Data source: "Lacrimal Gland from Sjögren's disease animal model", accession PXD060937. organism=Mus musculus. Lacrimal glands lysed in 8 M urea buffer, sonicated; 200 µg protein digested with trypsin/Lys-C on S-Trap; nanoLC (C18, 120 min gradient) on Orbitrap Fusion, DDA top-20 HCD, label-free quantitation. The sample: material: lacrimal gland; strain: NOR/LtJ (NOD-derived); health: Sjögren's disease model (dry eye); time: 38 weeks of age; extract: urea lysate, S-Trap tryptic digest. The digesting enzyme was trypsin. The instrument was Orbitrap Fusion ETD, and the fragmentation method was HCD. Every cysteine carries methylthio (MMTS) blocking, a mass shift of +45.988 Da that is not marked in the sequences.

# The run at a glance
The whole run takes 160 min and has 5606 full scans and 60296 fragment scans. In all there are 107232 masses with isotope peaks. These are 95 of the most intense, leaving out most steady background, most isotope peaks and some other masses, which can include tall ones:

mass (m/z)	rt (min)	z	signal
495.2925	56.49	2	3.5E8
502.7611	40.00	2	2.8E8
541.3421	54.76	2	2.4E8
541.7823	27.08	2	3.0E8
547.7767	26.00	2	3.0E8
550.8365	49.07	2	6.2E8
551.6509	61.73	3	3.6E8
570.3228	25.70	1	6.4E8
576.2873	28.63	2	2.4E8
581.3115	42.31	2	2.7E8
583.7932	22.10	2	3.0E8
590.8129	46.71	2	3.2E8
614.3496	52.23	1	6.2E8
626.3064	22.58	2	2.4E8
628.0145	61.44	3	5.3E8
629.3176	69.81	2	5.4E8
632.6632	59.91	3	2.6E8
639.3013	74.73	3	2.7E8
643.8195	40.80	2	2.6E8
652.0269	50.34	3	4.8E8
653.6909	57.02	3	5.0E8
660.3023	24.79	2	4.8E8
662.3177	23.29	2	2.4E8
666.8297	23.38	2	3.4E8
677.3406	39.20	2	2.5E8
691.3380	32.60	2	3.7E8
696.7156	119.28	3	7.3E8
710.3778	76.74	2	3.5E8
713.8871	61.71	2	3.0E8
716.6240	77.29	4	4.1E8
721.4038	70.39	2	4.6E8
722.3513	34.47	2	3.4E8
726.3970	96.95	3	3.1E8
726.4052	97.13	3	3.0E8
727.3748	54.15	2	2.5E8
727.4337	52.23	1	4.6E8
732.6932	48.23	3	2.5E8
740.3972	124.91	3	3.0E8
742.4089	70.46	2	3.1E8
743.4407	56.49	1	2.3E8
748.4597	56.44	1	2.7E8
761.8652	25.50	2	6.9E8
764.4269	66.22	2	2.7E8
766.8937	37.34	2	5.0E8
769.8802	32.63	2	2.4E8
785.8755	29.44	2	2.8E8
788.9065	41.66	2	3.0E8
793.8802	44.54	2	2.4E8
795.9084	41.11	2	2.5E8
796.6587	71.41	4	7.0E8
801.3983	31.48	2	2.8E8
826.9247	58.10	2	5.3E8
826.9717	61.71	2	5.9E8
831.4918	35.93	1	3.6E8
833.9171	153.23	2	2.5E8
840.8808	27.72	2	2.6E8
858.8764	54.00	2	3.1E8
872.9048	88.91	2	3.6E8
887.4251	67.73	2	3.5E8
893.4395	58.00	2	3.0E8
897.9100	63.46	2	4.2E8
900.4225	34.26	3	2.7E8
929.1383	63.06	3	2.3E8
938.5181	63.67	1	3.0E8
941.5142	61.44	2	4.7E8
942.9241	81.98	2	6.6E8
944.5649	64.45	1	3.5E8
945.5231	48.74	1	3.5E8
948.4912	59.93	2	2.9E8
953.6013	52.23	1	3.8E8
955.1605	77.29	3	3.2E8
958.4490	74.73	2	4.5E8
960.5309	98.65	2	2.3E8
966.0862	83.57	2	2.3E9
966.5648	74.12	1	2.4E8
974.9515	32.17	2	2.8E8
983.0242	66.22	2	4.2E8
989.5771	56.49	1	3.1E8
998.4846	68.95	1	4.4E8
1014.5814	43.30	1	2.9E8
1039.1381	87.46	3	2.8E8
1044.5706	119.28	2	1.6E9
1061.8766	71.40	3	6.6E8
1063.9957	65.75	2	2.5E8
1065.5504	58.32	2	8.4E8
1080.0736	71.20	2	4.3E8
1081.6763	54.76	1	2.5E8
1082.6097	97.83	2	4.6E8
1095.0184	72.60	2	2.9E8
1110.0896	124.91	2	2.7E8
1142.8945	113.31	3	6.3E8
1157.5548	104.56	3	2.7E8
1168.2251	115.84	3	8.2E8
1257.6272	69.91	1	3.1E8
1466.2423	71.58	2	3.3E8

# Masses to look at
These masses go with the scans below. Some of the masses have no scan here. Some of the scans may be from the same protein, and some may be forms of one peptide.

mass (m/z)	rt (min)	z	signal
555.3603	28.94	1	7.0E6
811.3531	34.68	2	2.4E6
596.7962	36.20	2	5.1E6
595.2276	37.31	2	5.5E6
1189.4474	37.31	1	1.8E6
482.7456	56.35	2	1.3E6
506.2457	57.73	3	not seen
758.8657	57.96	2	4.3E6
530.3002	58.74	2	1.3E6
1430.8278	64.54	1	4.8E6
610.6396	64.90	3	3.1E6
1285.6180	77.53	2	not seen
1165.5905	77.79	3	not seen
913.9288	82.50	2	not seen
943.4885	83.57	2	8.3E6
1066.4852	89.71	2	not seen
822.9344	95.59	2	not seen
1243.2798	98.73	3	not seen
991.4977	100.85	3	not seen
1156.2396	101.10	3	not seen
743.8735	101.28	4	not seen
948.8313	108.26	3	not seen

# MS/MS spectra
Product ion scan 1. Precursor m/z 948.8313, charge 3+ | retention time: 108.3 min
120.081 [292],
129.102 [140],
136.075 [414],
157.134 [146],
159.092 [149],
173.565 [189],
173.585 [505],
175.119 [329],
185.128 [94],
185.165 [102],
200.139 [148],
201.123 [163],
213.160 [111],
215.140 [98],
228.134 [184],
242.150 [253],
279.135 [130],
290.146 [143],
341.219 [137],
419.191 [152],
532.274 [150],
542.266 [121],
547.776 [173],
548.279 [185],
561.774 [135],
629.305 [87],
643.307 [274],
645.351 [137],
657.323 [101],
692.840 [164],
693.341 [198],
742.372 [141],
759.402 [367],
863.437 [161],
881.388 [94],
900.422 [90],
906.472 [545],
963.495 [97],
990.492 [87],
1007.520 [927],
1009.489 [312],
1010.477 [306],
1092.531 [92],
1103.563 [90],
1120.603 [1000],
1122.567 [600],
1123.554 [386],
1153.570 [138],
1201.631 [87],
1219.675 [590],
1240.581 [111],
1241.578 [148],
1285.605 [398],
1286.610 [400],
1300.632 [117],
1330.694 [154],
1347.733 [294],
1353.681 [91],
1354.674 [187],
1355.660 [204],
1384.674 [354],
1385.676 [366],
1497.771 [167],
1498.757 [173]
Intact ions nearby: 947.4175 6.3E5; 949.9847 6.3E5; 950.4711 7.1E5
Putative peptide: AINNEMAHQLYVLQVLTFNLLEDR
Est. probability: 99%
Interpreted peaks: 1120.603 [y9]; 1007.520 [y8]; 1219.675 [y10]; 906.472 [y7]; 136.075 [Imm-Y]; 1286.610 [b11 isotope]; 1285.605 [b11]; 759.402 [y6]; 1385.676 [b12 isotope]; 1384.674 [b12]; 175.119 [y1]; 1347.733 [y11]; 120.081 [Imm-F]; 643.307 [b11²⁺]; 242.150 [int. QL]; 693.341 [b12²⁺ isotope]; 228.134 [int. IN]; 1497.771 [b13]; 692.840 [b12²⁺]; 1330.694 [y22²⁺]; 419.191 [y3]; 532.274 [y4]; 200.139 [int. IN-CO]; 157.134 [a2]; 290.146 [y2]; 742.372 [y6-NH3]; 341.219 [int. VLQ]; 561.774 [b10²⁺]; 542.266 [b5]; 213.160 [int. VL]; 185.165 [int. VL-CO]; 215.140 [int. LT]; 185.128 [b2]; 990.492 [y8-NH3]

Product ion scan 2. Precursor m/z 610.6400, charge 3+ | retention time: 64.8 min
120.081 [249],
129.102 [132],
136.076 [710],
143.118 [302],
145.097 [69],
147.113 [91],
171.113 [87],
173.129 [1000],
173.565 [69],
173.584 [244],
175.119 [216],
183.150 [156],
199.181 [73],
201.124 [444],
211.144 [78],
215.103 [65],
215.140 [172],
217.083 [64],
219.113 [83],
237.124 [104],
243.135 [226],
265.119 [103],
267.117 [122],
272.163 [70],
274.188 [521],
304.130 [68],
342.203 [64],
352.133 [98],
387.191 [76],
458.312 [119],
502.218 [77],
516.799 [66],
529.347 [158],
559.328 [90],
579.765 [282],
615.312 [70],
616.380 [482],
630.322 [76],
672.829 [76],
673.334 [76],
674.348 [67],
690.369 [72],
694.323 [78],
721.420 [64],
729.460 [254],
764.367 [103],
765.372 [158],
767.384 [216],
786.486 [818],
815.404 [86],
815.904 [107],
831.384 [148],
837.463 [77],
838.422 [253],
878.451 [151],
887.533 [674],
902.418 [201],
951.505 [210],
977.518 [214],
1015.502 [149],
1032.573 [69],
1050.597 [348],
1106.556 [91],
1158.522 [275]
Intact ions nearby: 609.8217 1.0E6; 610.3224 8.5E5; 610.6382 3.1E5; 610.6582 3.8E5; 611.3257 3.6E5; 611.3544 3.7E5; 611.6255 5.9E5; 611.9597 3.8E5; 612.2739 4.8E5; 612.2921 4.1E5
Putative peptide: SLADVDTILAHTM(+15.99)GDVR
Est. probability: 99%
Interpreted peaks: 173.129 [a2]; 274.188 [y2]; 201.124 [b2]; 838.422 [y8-CH4SO]; 175.119 [y1]; 767.384 [y7-CH4SO]; 951.505 [y9-CH4SO]; 902.418 [y8]; 1015.502 [y9]; 831.384 [y7]; 815.404 [b8]; 694.323 [y6]; 630.322 [y6-CH4SO]; 673.334 [y12²⁺ isotope]; 387.191 [b4]; 672.829 [y12²⁺]; 615.312 [y11²⁺]; 272.163 [b3]
Another precursor seems to contribute: GIYTGLSAGLLR (2+), giving 171.113 [b2]; 458.312 [y4]; 529.347 [y5]; 616.380 [y6]; 729.460 [y7]; 786.486 [y8]; 887.533 [y9]; 1050.597 [y10]

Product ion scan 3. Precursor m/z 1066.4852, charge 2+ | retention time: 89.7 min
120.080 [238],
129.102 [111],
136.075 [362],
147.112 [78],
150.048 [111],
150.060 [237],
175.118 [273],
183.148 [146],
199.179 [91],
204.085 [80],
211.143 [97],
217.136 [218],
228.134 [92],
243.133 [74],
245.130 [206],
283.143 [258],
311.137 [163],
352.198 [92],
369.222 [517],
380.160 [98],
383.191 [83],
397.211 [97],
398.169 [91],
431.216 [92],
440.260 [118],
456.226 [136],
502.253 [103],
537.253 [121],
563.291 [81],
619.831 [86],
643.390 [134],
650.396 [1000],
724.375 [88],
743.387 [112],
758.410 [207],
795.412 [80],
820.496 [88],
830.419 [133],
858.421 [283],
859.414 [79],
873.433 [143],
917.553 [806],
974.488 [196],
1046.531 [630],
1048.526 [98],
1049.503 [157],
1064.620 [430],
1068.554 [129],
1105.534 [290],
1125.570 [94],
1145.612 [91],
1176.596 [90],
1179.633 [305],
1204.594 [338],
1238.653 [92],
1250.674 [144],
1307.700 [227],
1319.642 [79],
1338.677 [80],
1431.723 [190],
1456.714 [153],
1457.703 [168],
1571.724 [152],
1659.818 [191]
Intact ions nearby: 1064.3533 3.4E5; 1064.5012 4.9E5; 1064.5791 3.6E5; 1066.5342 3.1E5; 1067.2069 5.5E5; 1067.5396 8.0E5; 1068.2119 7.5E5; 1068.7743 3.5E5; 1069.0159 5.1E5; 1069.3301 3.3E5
Putative peptide: YFSYDCGADFPGIPLAPPR
Est. probability: 99%
Interpreted peaks: 650.396 [y6]; 917.553 [y9]; 369.222 [y3]; 1064.620 [y10]; 136.075 [Imm-Y]; 1179.633 [y11]; 175.118 [y1]; 283.143 [a2]; 120.080 [Imm-F]; 1307.700 [y13]; 311.137 [b2]; 1456.714 [y14]; 1571.724 [y15]; 183.148 [int. IP-CO]; 1250.674 [y12]; 440.260 [y4]; 380.160 [b3-H2O]; 211.143 [int. IP]; 352.198 [y3-NH3]; 398.169 [b3]; 820.496 [y8]
Another precursor seems to contribute: GHHVAQLDPLGILDADLDSSVPADIISSTDK (3+), giving 147.112 [y1]; 502.253 [b5]; 743.387 [b7]; 858.421 [b8]; 1046.531 [y10]; 1068.554 [b10]; 1125.570 [b11]; 1238.653 [b12]

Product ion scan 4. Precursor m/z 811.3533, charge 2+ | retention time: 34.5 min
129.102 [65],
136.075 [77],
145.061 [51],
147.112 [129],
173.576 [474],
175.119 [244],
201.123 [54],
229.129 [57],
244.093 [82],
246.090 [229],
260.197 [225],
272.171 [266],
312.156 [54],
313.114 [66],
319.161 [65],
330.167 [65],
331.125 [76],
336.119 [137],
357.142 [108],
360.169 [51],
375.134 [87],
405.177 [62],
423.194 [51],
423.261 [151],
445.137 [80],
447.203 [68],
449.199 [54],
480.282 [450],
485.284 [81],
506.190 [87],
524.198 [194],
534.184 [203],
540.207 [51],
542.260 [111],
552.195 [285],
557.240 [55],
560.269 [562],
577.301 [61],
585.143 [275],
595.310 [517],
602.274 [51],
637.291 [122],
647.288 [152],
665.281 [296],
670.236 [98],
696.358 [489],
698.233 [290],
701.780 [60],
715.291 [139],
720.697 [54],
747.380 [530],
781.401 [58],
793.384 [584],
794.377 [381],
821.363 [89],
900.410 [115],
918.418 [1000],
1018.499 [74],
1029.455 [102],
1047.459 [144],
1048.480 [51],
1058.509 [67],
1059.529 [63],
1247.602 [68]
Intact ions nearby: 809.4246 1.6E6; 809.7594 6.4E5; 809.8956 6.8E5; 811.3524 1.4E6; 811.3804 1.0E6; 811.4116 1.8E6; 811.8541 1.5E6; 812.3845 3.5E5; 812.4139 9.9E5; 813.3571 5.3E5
Putative peptide: MNESLEPSSSPGSN(+0.98)GK
Est. probability: 90%
Interpreted peaks: 918.418 [y10]; 560.269 [y6]; 246.090 [b2]; 647.288 [y7]; 1047.459 [y11]; 147.112 [y1]; 900.410 [y10-H2O]; 542.260 [y6-H2O]; 357.142 [int. PGSN(+0.98)]; 1029.455 [y11-H2O]; 821.363 [y9]; 375.134 [b3]; 445.137 [b4-NH3]; 331.125 [int. NES]; 313.114 [int. NES-H2O]; 330.167 [int. ESL]; 129.102 [y1-H2O]; 319.161 [y3]; 557.240 [b5-H2O]; 312.156 [int. ESL-H2O]

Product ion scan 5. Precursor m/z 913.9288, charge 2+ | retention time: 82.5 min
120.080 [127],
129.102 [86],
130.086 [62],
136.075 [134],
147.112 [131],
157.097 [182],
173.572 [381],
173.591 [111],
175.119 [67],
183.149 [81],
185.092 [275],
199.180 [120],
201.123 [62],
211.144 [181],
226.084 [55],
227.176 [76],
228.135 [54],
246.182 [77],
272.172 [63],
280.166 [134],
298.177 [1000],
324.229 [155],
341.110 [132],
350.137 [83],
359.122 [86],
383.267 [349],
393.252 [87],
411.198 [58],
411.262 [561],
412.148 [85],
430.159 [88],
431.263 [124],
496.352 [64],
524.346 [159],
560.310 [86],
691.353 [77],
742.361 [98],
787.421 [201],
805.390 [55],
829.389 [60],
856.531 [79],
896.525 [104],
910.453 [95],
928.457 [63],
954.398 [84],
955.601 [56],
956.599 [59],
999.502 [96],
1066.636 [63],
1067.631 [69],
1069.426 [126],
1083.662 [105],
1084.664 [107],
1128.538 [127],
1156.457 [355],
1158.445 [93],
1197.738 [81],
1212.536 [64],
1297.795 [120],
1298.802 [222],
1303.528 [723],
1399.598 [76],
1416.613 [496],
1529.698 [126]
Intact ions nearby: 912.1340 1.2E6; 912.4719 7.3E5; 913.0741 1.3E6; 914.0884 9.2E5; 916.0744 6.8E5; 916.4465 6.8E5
Putative peptide: SPLIIFSDCNMENAVK
Est. probability: 99%
Interpreted peaks: 298.177 [b3]; 1303.528 [y11]; 411.262 [b4]; 1416.613 [y12]; 1156.457 [y10]; 383.267 [a4]; 185.092 [b2]; 157.097 [a2]; 211.144 [int. PL]; 524.346 [b5]; 324.229 [int. PLI]; 280.166 [b3-H2O]; 147.112 [y1]; 120.080 [Imm-F]; 1529.698 [y13]; 1069.426 [y9]; 431.263 [y4]; 199.180 [int. LI-CO]; 393.252 [b4-H2O]; 560.310 [y5]; 129.102 [y1-H2O]; 954.398 [y8]; 350.137 [int. FSD]; 183.149 [int. PL-CO]; 246.182 [y2]; 691.353 [y6]; 227.176 [int. LI]; 1399.598 [y12-NH3]; 496.352 [a5]; 130.086 [y1-NH3]; 805.390 [y7]

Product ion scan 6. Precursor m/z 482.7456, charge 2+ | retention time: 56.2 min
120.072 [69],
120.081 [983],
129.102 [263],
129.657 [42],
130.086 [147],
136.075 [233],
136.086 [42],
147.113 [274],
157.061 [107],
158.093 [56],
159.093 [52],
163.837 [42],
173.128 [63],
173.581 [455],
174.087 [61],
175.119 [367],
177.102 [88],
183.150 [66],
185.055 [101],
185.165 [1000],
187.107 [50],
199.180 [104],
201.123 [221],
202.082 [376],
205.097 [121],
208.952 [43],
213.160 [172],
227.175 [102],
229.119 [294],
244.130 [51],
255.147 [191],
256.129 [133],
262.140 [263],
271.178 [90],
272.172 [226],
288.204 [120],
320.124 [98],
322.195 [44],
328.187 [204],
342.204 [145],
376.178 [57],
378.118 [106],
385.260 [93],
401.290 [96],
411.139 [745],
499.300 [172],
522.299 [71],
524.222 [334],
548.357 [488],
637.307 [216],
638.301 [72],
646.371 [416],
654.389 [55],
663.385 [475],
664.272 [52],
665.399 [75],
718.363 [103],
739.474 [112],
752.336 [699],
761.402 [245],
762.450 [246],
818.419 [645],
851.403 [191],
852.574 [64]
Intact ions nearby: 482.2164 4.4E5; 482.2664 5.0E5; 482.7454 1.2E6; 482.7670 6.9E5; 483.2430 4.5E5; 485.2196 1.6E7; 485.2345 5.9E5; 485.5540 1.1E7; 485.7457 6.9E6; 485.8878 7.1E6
Putative peptide: LVDIICDK
Est. probability: 99%
Interpreted peaks: 185.165 [a2]; 411.139 [y3]; 752.336 [y6]; 524.222 [y4]; 147.113 [y1]; 129.102 [y1-H2O]; 262.140 [y2]; 637.307 [y5]; 328.187 [b3]; 851.403 [y7]; 213.160 [b2]; 130.086 [y1-NH3]; 342.204 [int. DII]; 378.118 [int. ICD]; 244.130 [y2-H2O]
Another precursor seems to contribute: SNVDFLLR (2+), giving 175.119 [y1]; 202.082 [b2]; 288.204 [y2]; 401.290 [y3]; 548.357 [y4]; 663.385 [y5]; 762.450 [y6]

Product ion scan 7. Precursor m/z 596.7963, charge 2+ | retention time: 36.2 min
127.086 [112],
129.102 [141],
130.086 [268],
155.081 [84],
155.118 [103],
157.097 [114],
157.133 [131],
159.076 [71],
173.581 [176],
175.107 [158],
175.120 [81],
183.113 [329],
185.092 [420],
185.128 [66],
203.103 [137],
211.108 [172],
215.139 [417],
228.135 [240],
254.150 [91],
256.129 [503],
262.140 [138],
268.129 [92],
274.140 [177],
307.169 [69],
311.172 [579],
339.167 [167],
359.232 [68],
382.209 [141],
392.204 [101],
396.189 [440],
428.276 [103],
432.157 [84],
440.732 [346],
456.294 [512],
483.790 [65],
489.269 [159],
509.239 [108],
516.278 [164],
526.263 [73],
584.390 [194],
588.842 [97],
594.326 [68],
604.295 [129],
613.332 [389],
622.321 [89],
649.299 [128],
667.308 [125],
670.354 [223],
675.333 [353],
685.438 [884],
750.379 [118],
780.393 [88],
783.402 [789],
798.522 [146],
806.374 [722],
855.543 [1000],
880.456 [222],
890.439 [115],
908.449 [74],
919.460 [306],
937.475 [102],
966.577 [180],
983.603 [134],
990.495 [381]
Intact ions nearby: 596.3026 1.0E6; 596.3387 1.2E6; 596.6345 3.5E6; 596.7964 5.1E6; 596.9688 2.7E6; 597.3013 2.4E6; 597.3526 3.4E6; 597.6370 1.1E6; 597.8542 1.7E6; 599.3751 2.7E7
Putative peptide: TTAIMADNIDK
Est. probability: 99%
Interpreted peaks: 806.374 [y7]; 256.129 [b3-H2O]; 185.092 [b2-H2O]; 990.495 [y9]; 675.333 [y6]; 919.460 [y8]; 130.086 [y1-NH3]; 274.140 [b3]; 489.269 [y4]; 175.107 [a2]; 129.102 [y1-H2O]; 262.140 [y2]; 203.103 [b2]; 604.295 [y5]; 432.157 [int. MADN]

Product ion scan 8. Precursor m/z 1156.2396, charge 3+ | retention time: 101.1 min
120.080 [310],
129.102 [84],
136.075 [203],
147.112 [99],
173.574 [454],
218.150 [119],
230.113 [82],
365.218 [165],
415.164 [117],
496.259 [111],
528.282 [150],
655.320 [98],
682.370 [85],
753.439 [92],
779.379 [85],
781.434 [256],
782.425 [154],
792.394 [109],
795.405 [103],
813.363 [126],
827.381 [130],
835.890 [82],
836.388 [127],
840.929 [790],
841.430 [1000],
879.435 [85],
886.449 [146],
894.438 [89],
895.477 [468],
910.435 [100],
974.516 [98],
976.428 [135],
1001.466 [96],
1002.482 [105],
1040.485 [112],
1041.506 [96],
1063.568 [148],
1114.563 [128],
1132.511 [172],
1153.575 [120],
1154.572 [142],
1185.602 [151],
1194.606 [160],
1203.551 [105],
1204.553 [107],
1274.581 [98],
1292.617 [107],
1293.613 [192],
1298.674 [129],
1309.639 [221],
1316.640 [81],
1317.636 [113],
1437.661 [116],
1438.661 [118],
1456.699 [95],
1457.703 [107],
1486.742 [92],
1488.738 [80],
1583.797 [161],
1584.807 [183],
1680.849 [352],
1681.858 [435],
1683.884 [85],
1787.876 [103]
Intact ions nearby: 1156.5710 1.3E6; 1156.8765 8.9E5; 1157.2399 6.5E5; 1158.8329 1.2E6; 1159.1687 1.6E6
Putative peptide: LGFINHVNPAMDFTQTPPGMLALDNMLYFAK
Est. probability: 99%
Interpreted peaks: 841.430 [y15²⁺ isotope]; 840.929 [y15²⁺]; 895.477 [b8]; 1681.858 [y15 isotope]; 1680.849 [y15]; 120.080 [Imm-F]; 781.434 [b7]; 1309.639 [b12]; 136.075 [Imm-Y]; 1584.807 [y14 isotope]; 365.218 [y3]; 1583.797 [y14]; 1194.606 [b11]; 1185.602 [y10]; 528.282 [y4]; 1063.568 [b10]; 886.449 [y7]; 1298.674 [y11]; 1114.563 [y9]; 218.150 [y2]; 415.164 [int. PAMD]; 496.259 [int. PPGML]; 792.394 [y14²⁺]; 1292.617 [b12-NH3]; 1457.703 [b13 isotope]; 147.112 [y1]; 974.516 [b9-H2O]; 655.320 [b12²⁺]; 1001.466 [y8]; 1456.699 [b13]; 753.439 [a7]; 1486.742 [y13]; 682.370 [b6]; 779.379 [b14²⁺]; 129.102 [y1-H2O]; 230.113 [int. TQ]

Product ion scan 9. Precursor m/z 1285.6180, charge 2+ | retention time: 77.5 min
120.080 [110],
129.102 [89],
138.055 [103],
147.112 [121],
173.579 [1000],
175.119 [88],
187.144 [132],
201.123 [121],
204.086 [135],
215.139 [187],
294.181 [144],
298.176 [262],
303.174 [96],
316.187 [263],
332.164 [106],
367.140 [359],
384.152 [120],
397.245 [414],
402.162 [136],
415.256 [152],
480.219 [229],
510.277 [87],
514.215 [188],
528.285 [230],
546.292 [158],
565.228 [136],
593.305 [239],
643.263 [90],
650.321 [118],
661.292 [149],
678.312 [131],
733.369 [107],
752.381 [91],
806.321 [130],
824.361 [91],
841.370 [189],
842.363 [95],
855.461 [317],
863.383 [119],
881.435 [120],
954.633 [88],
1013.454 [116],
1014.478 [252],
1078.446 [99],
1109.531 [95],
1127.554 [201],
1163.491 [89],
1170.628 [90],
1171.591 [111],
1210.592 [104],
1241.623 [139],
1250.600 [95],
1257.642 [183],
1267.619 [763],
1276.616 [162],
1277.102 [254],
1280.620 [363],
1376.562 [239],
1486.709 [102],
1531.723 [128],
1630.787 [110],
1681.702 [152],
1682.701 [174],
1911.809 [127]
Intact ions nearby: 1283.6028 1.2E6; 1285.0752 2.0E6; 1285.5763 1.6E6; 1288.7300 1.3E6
Putative peptide: DNTAYLYVVNHPNMDSTVEIFK
Est. probability: 90%
Interpreted peaks: 1280.620 [y11]; 1277.102 [parent-NH3²⁺]; 841.370 [b7]; 1276.616 [parent-H2O²⁺]; 294.181 [y2]; 565.228 [b5]; 402.162 [b4]; 678.312 [b6]; 1531.723 [y13]; 147.112 [y1]; 384.152 [b4-H2O]; 1630.787 [y14]; 120.080 [Imm-F]; 129.102 [y1-H2O]

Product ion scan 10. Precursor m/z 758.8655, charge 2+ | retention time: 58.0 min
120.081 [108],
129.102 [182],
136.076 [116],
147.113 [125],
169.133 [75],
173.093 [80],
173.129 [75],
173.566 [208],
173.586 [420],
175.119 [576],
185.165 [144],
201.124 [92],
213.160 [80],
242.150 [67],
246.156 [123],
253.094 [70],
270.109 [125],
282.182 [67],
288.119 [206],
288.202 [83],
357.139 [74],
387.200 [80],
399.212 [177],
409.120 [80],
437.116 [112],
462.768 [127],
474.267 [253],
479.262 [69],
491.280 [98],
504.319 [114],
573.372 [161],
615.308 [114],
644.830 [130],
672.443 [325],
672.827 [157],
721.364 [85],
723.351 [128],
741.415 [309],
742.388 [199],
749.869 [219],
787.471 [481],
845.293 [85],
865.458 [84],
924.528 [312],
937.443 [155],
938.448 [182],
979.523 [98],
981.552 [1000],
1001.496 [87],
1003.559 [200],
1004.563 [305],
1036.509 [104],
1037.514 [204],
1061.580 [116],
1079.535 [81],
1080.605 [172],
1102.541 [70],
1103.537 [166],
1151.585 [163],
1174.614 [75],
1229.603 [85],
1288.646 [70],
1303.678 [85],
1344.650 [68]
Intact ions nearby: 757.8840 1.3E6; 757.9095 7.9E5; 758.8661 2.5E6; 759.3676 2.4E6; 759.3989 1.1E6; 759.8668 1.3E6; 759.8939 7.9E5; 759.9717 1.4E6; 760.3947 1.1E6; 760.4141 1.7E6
Putative peptide: ATDCVGHDVATLLR
Est. probability: 99%
Interpreted peaks: 981.552 [y9]; 175.119 [y1]; 787.471 [y7]; 672.443 [y6]; 924.528 [y8]; 749.869 [parent-H2O²⁺]; 288.119 [b3]; 1080.605 [y10]; 573.372 [y5]; 672.827 [y12²⁺]; 723.351 [y13²⁺]; 462.768 [y8²⁺]; 270.109 [b3-H2O]; 615.308 [y11²⁺]; 437.116 [b4]; 491.280 [y9²⁺]; 845.293 [b8]; 1229.603 [y11]; 288.202 [y2]; 173.093 [b2]; 409.120 [a4]; 253.094 [int. HD]; 1344.650 [y12]

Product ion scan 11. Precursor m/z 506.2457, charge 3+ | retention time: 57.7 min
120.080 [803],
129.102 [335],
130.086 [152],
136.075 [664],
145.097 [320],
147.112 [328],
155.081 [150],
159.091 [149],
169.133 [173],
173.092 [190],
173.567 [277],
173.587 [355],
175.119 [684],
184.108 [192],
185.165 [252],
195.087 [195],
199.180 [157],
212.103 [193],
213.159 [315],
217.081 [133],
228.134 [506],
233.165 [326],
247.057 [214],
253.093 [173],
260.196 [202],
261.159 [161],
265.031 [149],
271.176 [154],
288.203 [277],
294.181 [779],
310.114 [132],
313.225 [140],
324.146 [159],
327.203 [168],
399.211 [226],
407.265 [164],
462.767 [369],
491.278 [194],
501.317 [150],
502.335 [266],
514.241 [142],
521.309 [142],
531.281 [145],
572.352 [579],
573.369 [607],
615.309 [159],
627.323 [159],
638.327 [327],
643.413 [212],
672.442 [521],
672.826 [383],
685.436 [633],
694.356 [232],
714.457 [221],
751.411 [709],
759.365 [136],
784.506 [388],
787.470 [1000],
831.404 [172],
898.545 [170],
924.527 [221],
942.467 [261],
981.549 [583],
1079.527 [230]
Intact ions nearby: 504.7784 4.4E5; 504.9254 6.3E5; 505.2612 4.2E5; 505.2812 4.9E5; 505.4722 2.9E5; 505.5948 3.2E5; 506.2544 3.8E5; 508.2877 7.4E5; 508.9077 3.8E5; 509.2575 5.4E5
The same neutral mass as scan 10, at another charge and at about the same time. Shared peaks include scan 10's y6, y7, y8, y8²⁺, y9, y9²⁺, y11²⁺ and y12²⁺.
Putative peptide: ATDCVGHDVATLLR
Est. probability: 99%
Interpreted peaks: 787.470 [y7]; 175.119 [y1]; 573.369 [y5]; 981.549 [y9]; 672.442 [y6]; 672.826 [y12²⁺]; 462.767 [y8²⁺]; 145.097 [a2]; 288.203 [y2]; 502.335 [y4]; 924.527 [y8]; 491.278 [y9²⁺]; 173.092 [b2]; 615.309 [y11²⁺]; 271.176 [y2-NH3]; 155.081 [b2-H2O]; 310.114 [int. GHD]
Another precursor seems to contribute: LNVLANVIR (2+), giving 228.134 [b2]; 327.203 [b3]; 501.317 [y4]; 572.352 [y5]; 685.436 [y6]; 784.506 [y7]; 898.545 [y8]

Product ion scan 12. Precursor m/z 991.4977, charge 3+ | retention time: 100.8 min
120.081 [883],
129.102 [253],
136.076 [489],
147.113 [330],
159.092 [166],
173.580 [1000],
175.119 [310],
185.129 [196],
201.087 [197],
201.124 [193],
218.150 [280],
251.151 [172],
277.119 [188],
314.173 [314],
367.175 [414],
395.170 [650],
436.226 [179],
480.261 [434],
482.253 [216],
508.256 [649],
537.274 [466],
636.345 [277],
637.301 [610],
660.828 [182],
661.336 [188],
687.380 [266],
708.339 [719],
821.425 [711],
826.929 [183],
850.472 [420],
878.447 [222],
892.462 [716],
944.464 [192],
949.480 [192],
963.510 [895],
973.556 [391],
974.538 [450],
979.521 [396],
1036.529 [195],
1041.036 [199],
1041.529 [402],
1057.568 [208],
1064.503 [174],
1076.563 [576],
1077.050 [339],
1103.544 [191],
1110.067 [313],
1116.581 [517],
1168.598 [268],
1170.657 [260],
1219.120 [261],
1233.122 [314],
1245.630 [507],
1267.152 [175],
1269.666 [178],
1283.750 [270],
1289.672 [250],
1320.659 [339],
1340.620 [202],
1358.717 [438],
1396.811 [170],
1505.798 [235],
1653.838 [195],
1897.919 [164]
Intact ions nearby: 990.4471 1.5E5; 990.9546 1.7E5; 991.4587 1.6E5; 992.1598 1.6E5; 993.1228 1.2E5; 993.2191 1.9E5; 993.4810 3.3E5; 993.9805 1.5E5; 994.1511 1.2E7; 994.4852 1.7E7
Putative peptide: AADHLEALAAIEDFFLEHETLVTSMAK
Est. probability: 99%
Interpreted peaks: 963.510 [b10]; 120.081 [Imm-F]; 708.339 [b7]; 892.462 [b9]; 821.425 [b8]; 395.170 [b4]; 508.256 [b5]; 637.301 [b6]; 1116.581 [y10]; 1245.630 [y11]; 537.274 [y5]; 1358.717 [y12]; 480.261 [a5]; 850.472 [y8]; 367.175 [a4]; 1041.529 [y18²⁺ isotope]; 979.521 [y9]; 1320.659 [b13]; 147.113 [y1]; 314.173 [int. LEA]; 1233.122 [y22²⁺]; 218.150 [y2]; 636.345 [y6]; 1168.598 [y21²⁺]; 129.102 [y1-H2O]; 1289.672 [y23²⁺]; 1505.798 [y13]; 482.253 [b10²⁺]; 1041.036 [y18²⁺]; 201.087 [int. EA]; 185.129 [int. AL]; 201.124 [y2-NH3]; 1103.544 [b20-H2O²⁺]; 826.929 [y14²⁺]; 660.828 [b13²⁺]; 436.226 [y4]; 251.151 [int. HL]

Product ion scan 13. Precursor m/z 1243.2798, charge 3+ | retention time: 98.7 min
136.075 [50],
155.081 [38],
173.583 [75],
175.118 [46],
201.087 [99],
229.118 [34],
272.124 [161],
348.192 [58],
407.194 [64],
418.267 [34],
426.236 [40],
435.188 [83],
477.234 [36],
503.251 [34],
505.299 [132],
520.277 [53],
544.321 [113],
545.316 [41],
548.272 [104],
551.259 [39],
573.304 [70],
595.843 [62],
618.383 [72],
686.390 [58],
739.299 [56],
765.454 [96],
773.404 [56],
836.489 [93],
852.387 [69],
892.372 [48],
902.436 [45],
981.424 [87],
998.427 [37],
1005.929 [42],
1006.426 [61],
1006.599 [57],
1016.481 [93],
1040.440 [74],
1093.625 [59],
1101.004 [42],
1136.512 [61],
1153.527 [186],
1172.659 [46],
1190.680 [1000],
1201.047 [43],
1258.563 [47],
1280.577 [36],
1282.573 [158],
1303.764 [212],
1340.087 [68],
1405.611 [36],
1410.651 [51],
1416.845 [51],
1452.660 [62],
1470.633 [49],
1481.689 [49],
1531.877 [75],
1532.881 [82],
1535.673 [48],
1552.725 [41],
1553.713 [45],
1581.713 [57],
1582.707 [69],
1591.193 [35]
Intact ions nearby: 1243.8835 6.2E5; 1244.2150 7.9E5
Putative peptide: ATEPQNCHLIEGLENGSEDIDILPSGLAFISTGLK
Est. probability: 90%
Interpreted peaks: 1190.680 [y12]; 1303.764 [y13]; 1153.527 [b10]; 1282.573 [b11]; 505.299 [y5]; 765.454 [y7]; 836.489 [y8]; 1532.881 [y15 isotope]; 1531.877 [y15]; 1040.440 [b9]; 618.383 [y6]; 573.304 [int. PSGLAF]; 1582.707 [b14 isotope]; 595.843 [y12²⁺]; 1452.660 [b13]; 1093.625 [y11]; 348.192 [int. FIS]; 1006.599 [y10]; 1581.713 [b14]; 739.299 [int. PQNCHL]; 1416.845 [y14]; 1172.659 [y12-H2O]; 1553.713 [a14]; 426.236 [int. PSGLA]; 155.081 [b2-H2O]; 229.118 [int. DI]; 418.267 [y4]
Another precursor seems to contribute: AEAYLIEEMYDEAIQDYEAAQEHNENDQQIR (3+), giving 175.118 [y1]; 201.087 [b2]; 272.124 [b3]; 435.188 [b4]; 544.321 [y4]; 548.272 [b5]; 902.436 [y7]; 1016.481 [y8]

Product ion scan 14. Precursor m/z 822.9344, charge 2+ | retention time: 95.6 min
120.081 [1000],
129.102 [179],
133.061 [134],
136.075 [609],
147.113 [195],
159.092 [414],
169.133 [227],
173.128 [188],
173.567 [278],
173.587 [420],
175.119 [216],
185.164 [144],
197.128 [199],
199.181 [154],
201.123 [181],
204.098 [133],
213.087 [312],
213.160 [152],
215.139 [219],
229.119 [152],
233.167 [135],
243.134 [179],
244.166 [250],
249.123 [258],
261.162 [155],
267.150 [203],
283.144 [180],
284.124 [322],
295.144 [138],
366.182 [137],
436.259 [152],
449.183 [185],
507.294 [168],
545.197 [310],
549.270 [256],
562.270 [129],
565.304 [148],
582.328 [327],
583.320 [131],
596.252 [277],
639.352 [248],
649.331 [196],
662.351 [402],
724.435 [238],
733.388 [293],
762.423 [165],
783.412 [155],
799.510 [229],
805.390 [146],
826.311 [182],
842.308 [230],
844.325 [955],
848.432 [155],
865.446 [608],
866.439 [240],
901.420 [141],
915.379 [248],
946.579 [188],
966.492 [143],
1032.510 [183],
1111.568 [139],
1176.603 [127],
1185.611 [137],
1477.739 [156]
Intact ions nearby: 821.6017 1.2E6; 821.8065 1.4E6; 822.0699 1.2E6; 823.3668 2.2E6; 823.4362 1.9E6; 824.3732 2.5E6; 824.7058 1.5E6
Putative peptide: TFFASLLPEGPPALAN
Est. probability: 90%
Interpreted peaks: 120.081 [Imm-F]; 865.446 [y9]; 582.328 [y6]; 284.124 [int. PEG]; 249.123 [b2]; 549.270 [int. PEGPPA]; 639.352 [y7]; 649.331 [b6-H2O]; 762.423 [b7-H2O]; 848.432 [y9-NH3]; 565.304 [y6-NH3]; 366.182 [int. FFA]; 133.061 [y1]; 204.098 [y2]

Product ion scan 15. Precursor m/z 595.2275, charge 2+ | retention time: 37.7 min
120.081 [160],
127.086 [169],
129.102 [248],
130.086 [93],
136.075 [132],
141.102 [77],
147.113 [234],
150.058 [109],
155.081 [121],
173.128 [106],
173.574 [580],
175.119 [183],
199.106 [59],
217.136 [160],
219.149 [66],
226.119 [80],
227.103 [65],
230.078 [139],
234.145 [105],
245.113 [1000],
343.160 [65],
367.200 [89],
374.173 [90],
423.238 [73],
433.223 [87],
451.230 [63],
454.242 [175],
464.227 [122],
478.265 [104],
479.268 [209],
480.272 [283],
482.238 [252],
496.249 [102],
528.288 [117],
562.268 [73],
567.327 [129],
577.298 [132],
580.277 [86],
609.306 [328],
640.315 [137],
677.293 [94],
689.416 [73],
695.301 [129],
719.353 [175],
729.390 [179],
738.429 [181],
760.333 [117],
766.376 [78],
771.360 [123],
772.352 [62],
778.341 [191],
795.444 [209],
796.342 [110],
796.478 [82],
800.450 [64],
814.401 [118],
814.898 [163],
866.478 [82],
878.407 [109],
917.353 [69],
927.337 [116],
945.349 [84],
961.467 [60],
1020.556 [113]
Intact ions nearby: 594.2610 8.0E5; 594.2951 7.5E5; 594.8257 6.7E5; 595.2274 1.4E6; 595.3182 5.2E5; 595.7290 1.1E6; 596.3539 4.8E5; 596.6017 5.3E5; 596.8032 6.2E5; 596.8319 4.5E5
Putative peptide: ELAHEDTCPE
Est. probability: 99%
Interpreted peaks: 245.113 [y2]; 778.341 [b7-H2O]; 695.301 [b6]; 927.337 [b8-H2O]; 796.342 [b7]; 677.293 [b6-H2O]; 433.223 [b4-H2O]; 580.277 [b5]; 945.349 [b8]; 562.268 [b5-H2O]; 423.238 [a4]; 917.353 [a8]; 227.103 [y2-H2O]; 451.230 [b4]

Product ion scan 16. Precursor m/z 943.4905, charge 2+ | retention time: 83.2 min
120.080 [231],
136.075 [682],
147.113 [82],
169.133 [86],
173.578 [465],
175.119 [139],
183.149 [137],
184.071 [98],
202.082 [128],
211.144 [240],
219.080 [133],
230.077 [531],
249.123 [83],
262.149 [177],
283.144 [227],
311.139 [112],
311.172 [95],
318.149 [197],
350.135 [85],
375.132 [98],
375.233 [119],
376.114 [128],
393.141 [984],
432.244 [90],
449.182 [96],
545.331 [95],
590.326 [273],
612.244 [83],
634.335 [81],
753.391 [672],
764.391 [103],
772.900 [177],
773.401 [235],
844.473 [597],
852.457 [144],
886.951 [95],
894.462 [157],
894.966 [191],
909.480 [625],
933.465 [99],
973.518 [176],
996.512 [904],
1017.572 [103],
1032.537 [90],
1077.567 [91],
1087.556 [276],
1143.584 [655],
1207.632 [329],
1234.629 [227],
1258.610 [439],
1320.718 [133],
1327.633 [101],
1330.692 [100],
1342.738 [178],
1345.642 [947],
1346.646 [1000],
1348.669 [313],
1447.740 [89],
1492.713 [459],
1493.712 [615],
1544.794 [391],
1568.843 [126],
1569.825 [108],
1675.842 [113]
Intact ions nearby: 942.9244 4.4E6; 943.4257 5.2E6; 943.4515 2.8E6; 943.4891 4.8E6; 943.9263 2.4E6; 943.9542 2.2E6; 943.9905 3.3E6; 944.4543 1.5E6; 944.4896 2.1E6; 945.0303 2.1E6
Putative peptide: IPMPVNFNEPLSMLQR
Est. probability: 99%
Interpreted peaks: 844.473 [y7]; 1544.794 [y13]; 1348.669 [y11]; 1087.556 [y9]; 211.144 [b2]; 773.401 [y13²⁺ isotope]; 120.080 [Imm-F]; 1234.629 [y10]; 772.900 [y13²⁺]; 973.518 [y8]; 175.119 [y1]; 183.149 [a2]; 1675.842 [y14]; 764.391 [y13-NH3²⁺]; 886.951 [y15²⁺]; 1447.740 [y12]; 634.335 [y5]

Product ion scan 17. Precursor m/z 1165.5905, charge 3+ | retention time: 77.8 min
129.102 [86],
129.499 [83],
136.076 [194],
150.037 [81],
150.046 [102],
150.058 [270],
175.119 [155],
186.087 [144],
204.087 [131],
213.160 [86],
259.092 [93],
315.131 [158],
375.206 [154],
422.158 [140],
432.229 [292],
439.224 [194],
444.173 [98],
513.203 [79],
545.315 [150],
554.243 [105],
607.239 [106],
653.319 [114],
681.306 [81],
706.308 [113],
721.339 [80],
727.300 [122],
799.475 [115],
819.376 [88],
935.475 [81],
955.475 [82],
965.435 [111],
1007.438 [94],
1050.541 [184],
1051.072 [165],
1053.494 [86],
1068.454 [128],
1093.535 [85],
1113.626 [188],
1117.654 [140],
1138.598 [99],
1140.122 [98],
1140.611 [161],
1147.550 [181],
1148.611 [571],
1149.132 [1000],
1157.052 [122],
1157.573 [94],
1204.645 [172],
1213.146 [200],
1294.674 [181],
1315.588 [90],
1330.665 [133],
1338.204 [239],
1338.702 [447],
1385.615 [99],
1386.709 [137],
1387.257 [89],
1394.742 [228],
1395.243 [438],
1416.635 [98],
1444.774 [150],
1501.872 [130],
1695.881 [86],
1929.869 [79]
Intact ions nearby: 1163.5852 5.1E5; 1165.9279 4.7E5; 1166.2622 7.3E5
Putative peptide: GQEEYVLSYEPVN(+0.98)QQEVNYTRPVIILGPMK
Est. probability: 55%
Other possibilities: GQEEYVLSYEPVNQ(+0.98)QEVNYTRPVIILGPMK 25%; GQEEYVLSYEPVNQQ(+0.98)EVNYTRPVIILGPMK 10%; anything else 10%
The doubt is over which residue is modified.
Interpreted peaks (first sequence): 1149.132 [y20²⁺]; 1338.702 [y23²⁺]; 1395.243 [y24²⁺]; 432.229 [y4]; 136.076 [Imm-Y]; 1204.645 [y21-H2O²⁺]; 1051.072 [y18²⁺]; 1140.611 [y20-NH3²⁺]; 315.131 [b3]; 375.206 [y3]; 1444.774 [y25²⁺]; 545.315 [y5]; 186.087 [b2]; 422.158 [int. EEY]; 1386.709 [y24-NH3²⁺]; 1501.872 [y13]; 706.308 [b6]; 607.239 [b5]; 1140.122 [y20-H2O²⁺]; 444.173 [b4]; 259.092 [int. EE]; 819.376 [b7]; 213.160 [int. VL]; 129.102 [y1-H2O]

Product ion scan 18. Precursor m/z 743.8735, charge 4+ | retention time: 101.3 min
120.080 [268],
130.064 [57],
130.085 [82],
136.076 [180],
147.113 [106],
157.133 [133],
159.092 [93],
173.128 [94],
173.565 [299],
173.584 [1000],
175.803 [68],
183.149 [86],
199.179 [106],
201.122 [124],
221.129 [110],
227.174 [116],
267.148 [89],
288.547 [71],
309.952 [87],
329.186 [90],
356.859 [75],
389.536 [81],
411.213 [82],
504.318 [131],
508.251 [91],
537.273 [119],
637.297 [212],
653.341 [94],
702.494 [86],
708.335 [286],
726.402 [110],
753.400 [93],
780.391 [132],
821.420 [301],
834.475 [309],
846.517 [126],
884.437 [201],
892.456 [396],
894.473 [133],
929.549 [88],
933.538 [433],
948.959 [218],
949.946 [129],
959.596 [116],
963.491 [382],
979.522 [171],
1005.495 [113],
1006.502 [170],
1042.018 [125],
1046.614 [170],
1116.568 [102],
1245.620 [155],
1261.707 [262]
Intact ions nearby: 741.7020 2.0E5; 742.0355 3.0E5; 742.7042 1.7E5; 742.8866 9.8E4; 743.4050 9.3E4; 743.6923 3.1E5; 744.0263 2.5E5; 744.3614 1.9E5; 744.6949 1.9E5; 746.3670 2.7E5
Same neutral mass as scan 12, in a different charge state and at about the same time. Recurring here: scan 12's b8, b9, b10, y1, y5, y9, y10 and y11.
Putative peptide: AADHLEALAAIEDFFLEHETLVTSMAK
Est. probability: 99%
Interpreted peaks: 892.456 [b9]; 963.491 [b10]; 821.420 [b8]; 708.335 [b7]; 120.080 [Imm-F]; 948.959 [y16²⁺]; 637.297 [b6]; 884.437 [y15²⁺]; 979.522 [y9]; 1245.620 [y11]; 201.122 [y2-NH3]; 537.273 [y5]; 1005.495 [y17²⁺]; 147.113 [y1]; 1116.568 [y10]; 753.400 [y13²⁺]; 508.251 [b5]; 130.085 [y1-NH3]; 411.213 [b8²⁺]

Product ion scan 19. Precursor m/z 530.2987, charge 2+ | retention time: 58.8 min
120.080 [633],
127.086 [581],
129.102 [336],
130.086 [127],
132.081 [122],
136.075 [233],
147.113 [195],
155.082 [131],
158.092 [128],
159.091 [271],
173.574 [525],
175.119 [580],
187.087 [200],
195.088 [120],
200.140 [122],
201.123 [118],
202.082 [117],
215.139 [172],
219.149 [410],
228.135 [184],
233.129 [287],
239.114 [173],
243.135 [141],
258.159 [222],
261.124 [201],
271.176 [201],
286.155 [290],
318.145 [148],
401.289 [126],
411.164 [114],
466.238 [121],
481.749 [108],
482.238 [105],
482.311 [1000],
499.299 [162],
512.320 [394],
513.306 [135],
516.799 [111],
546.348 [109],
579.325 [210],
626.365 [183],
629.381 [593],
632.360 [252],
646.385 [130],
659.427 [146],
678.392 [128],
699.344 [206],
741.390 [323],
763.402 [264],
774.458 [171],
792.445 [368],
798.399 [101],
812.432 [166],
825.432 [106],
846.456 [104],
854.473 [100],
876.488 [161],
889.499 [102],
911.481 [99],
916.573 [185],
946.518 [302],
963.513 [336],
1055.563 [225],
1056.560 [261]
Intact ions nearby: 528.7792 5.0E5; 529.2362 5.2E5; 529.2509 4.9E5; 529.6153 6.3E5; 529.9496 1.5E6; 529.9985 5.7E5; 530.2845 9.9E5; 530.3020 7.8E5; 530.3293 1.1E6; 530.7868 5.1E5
Putative peptide: IGPYFPPLR
Est. probability: 90%
Interpreted peaks: 482.311 [y4]; 120.080 [Imm-F]; 629.381 [y5]; 175.119 [y1]; 792.445 [y6]; 946.518 [y8]; 136.075 [Imm-Y]; 271.176 [y2-NH3]; 318.145 [int. GPY]; 158.092 [y1-NH3]; 889.499 [y7]
Another precursor seems to contribute: VWFVSNIDGTHIAK (3+), giving 147.113 [y1]; 286.155 [b2]; 626.365 [y6]; 741.390 [y7]; 846.456 [b7]; 854.473 [y8]

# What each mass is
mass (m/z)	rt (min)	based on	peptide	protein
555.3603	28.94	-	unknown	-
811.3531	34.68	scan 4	MNESLEPSSSPGSN(+0.98)GK	Rab3d
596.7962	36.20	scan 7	TTAIMADNIDK	Obp1b
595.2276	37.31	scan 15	ELAHEDTCPE	Obp1b
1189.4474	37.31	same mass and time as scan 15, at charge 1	ELAHEDTCPE	Obp1b
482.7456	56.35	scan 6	LVDIICDK	Rab3d (or a close relative)
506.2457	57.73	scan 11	ATDCVGHDVATLLR	Hk1 (or a close relative)
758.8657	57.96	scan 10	ATDCVGHDVATLLR	Hk1 (or a close relative)
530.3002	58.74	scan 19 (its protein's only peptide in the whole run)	IGPYFPPLR	Lmf1 (rests on one peptide)
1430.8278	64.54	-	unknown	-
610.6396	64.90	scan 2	SLADVDTILAHTM(+15.99)GDVR	Lamb2
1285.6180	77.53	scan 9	DNTAYLYVVNHPNMDSTVEIFK	Pon3
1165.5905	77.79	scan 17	GQEEYVLSYEPVN(+0.98)QQEVNYTRPVIILGPMK (site uncertain)	Dlg1
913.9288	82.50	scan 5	SPLIIFSDCNMENAVK	Aldh9a1
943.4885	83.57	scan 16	IPMPVNFNEPLSMLQR	Osbp (or a close relative)
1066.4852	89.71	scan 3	YFSYDCGADFPGIPLAPPR	Lamb2
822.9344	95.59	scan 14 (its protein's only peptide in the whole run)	TFFASLLPEGPPALAN	Herpud1 (rests on one peptide)
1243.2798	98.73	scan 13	ATEPQNCHLIEGLENGSEDIDILPSGLAFISTGLK	Pon3
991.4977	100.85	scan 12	AADHLEALAAIEDFFLEHETLVTSMAK	Eif2b5
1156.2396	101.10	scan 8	LGFINHVNPAMDFTQTPPGMLALDNMLYFAK	Elmo1
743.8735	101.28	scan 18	AADHLEALAAIEDFFLEHETLVTSMAK	Eif2b5
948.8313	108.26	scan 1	AINNEMAHQLYVLQVLTFNLLEDR	Elmo1

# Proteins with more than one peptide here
- Scans 1 and 8: 2 peptides of Engulfment and cell motility protein 1 (Elmo1, Q8BPU7). These scans cover residues 285-308 and 359-389 of its 727 residues.
- Scans 2 and 3: 2 peptides of Laminin subunit beta-2 (Lamb2, Q61292). These scans cover residues 180-198 and 1566-1582 of its 1799 residues.
- Scans 4 and 6: 2 peptides of Ras-related protein Rab-3D (Rab3d, P35276). These scans cover residues 179-202 of its 219 residues. 1 of the peptides could also come from a close relative.
- Scans 7 and 15: 2 peptides of Odorant-binding protein 1b (Obp1b, A2AEP0). These scans cover residues 31-41 and 162-171 of its 171 residues.
- Scans 9 and 13: 2 peptides of Serum paraoxonase/lactonase 3 (Pon3, Q62087). These scans cover residues 36-70 and 123-144 of its 354 residues.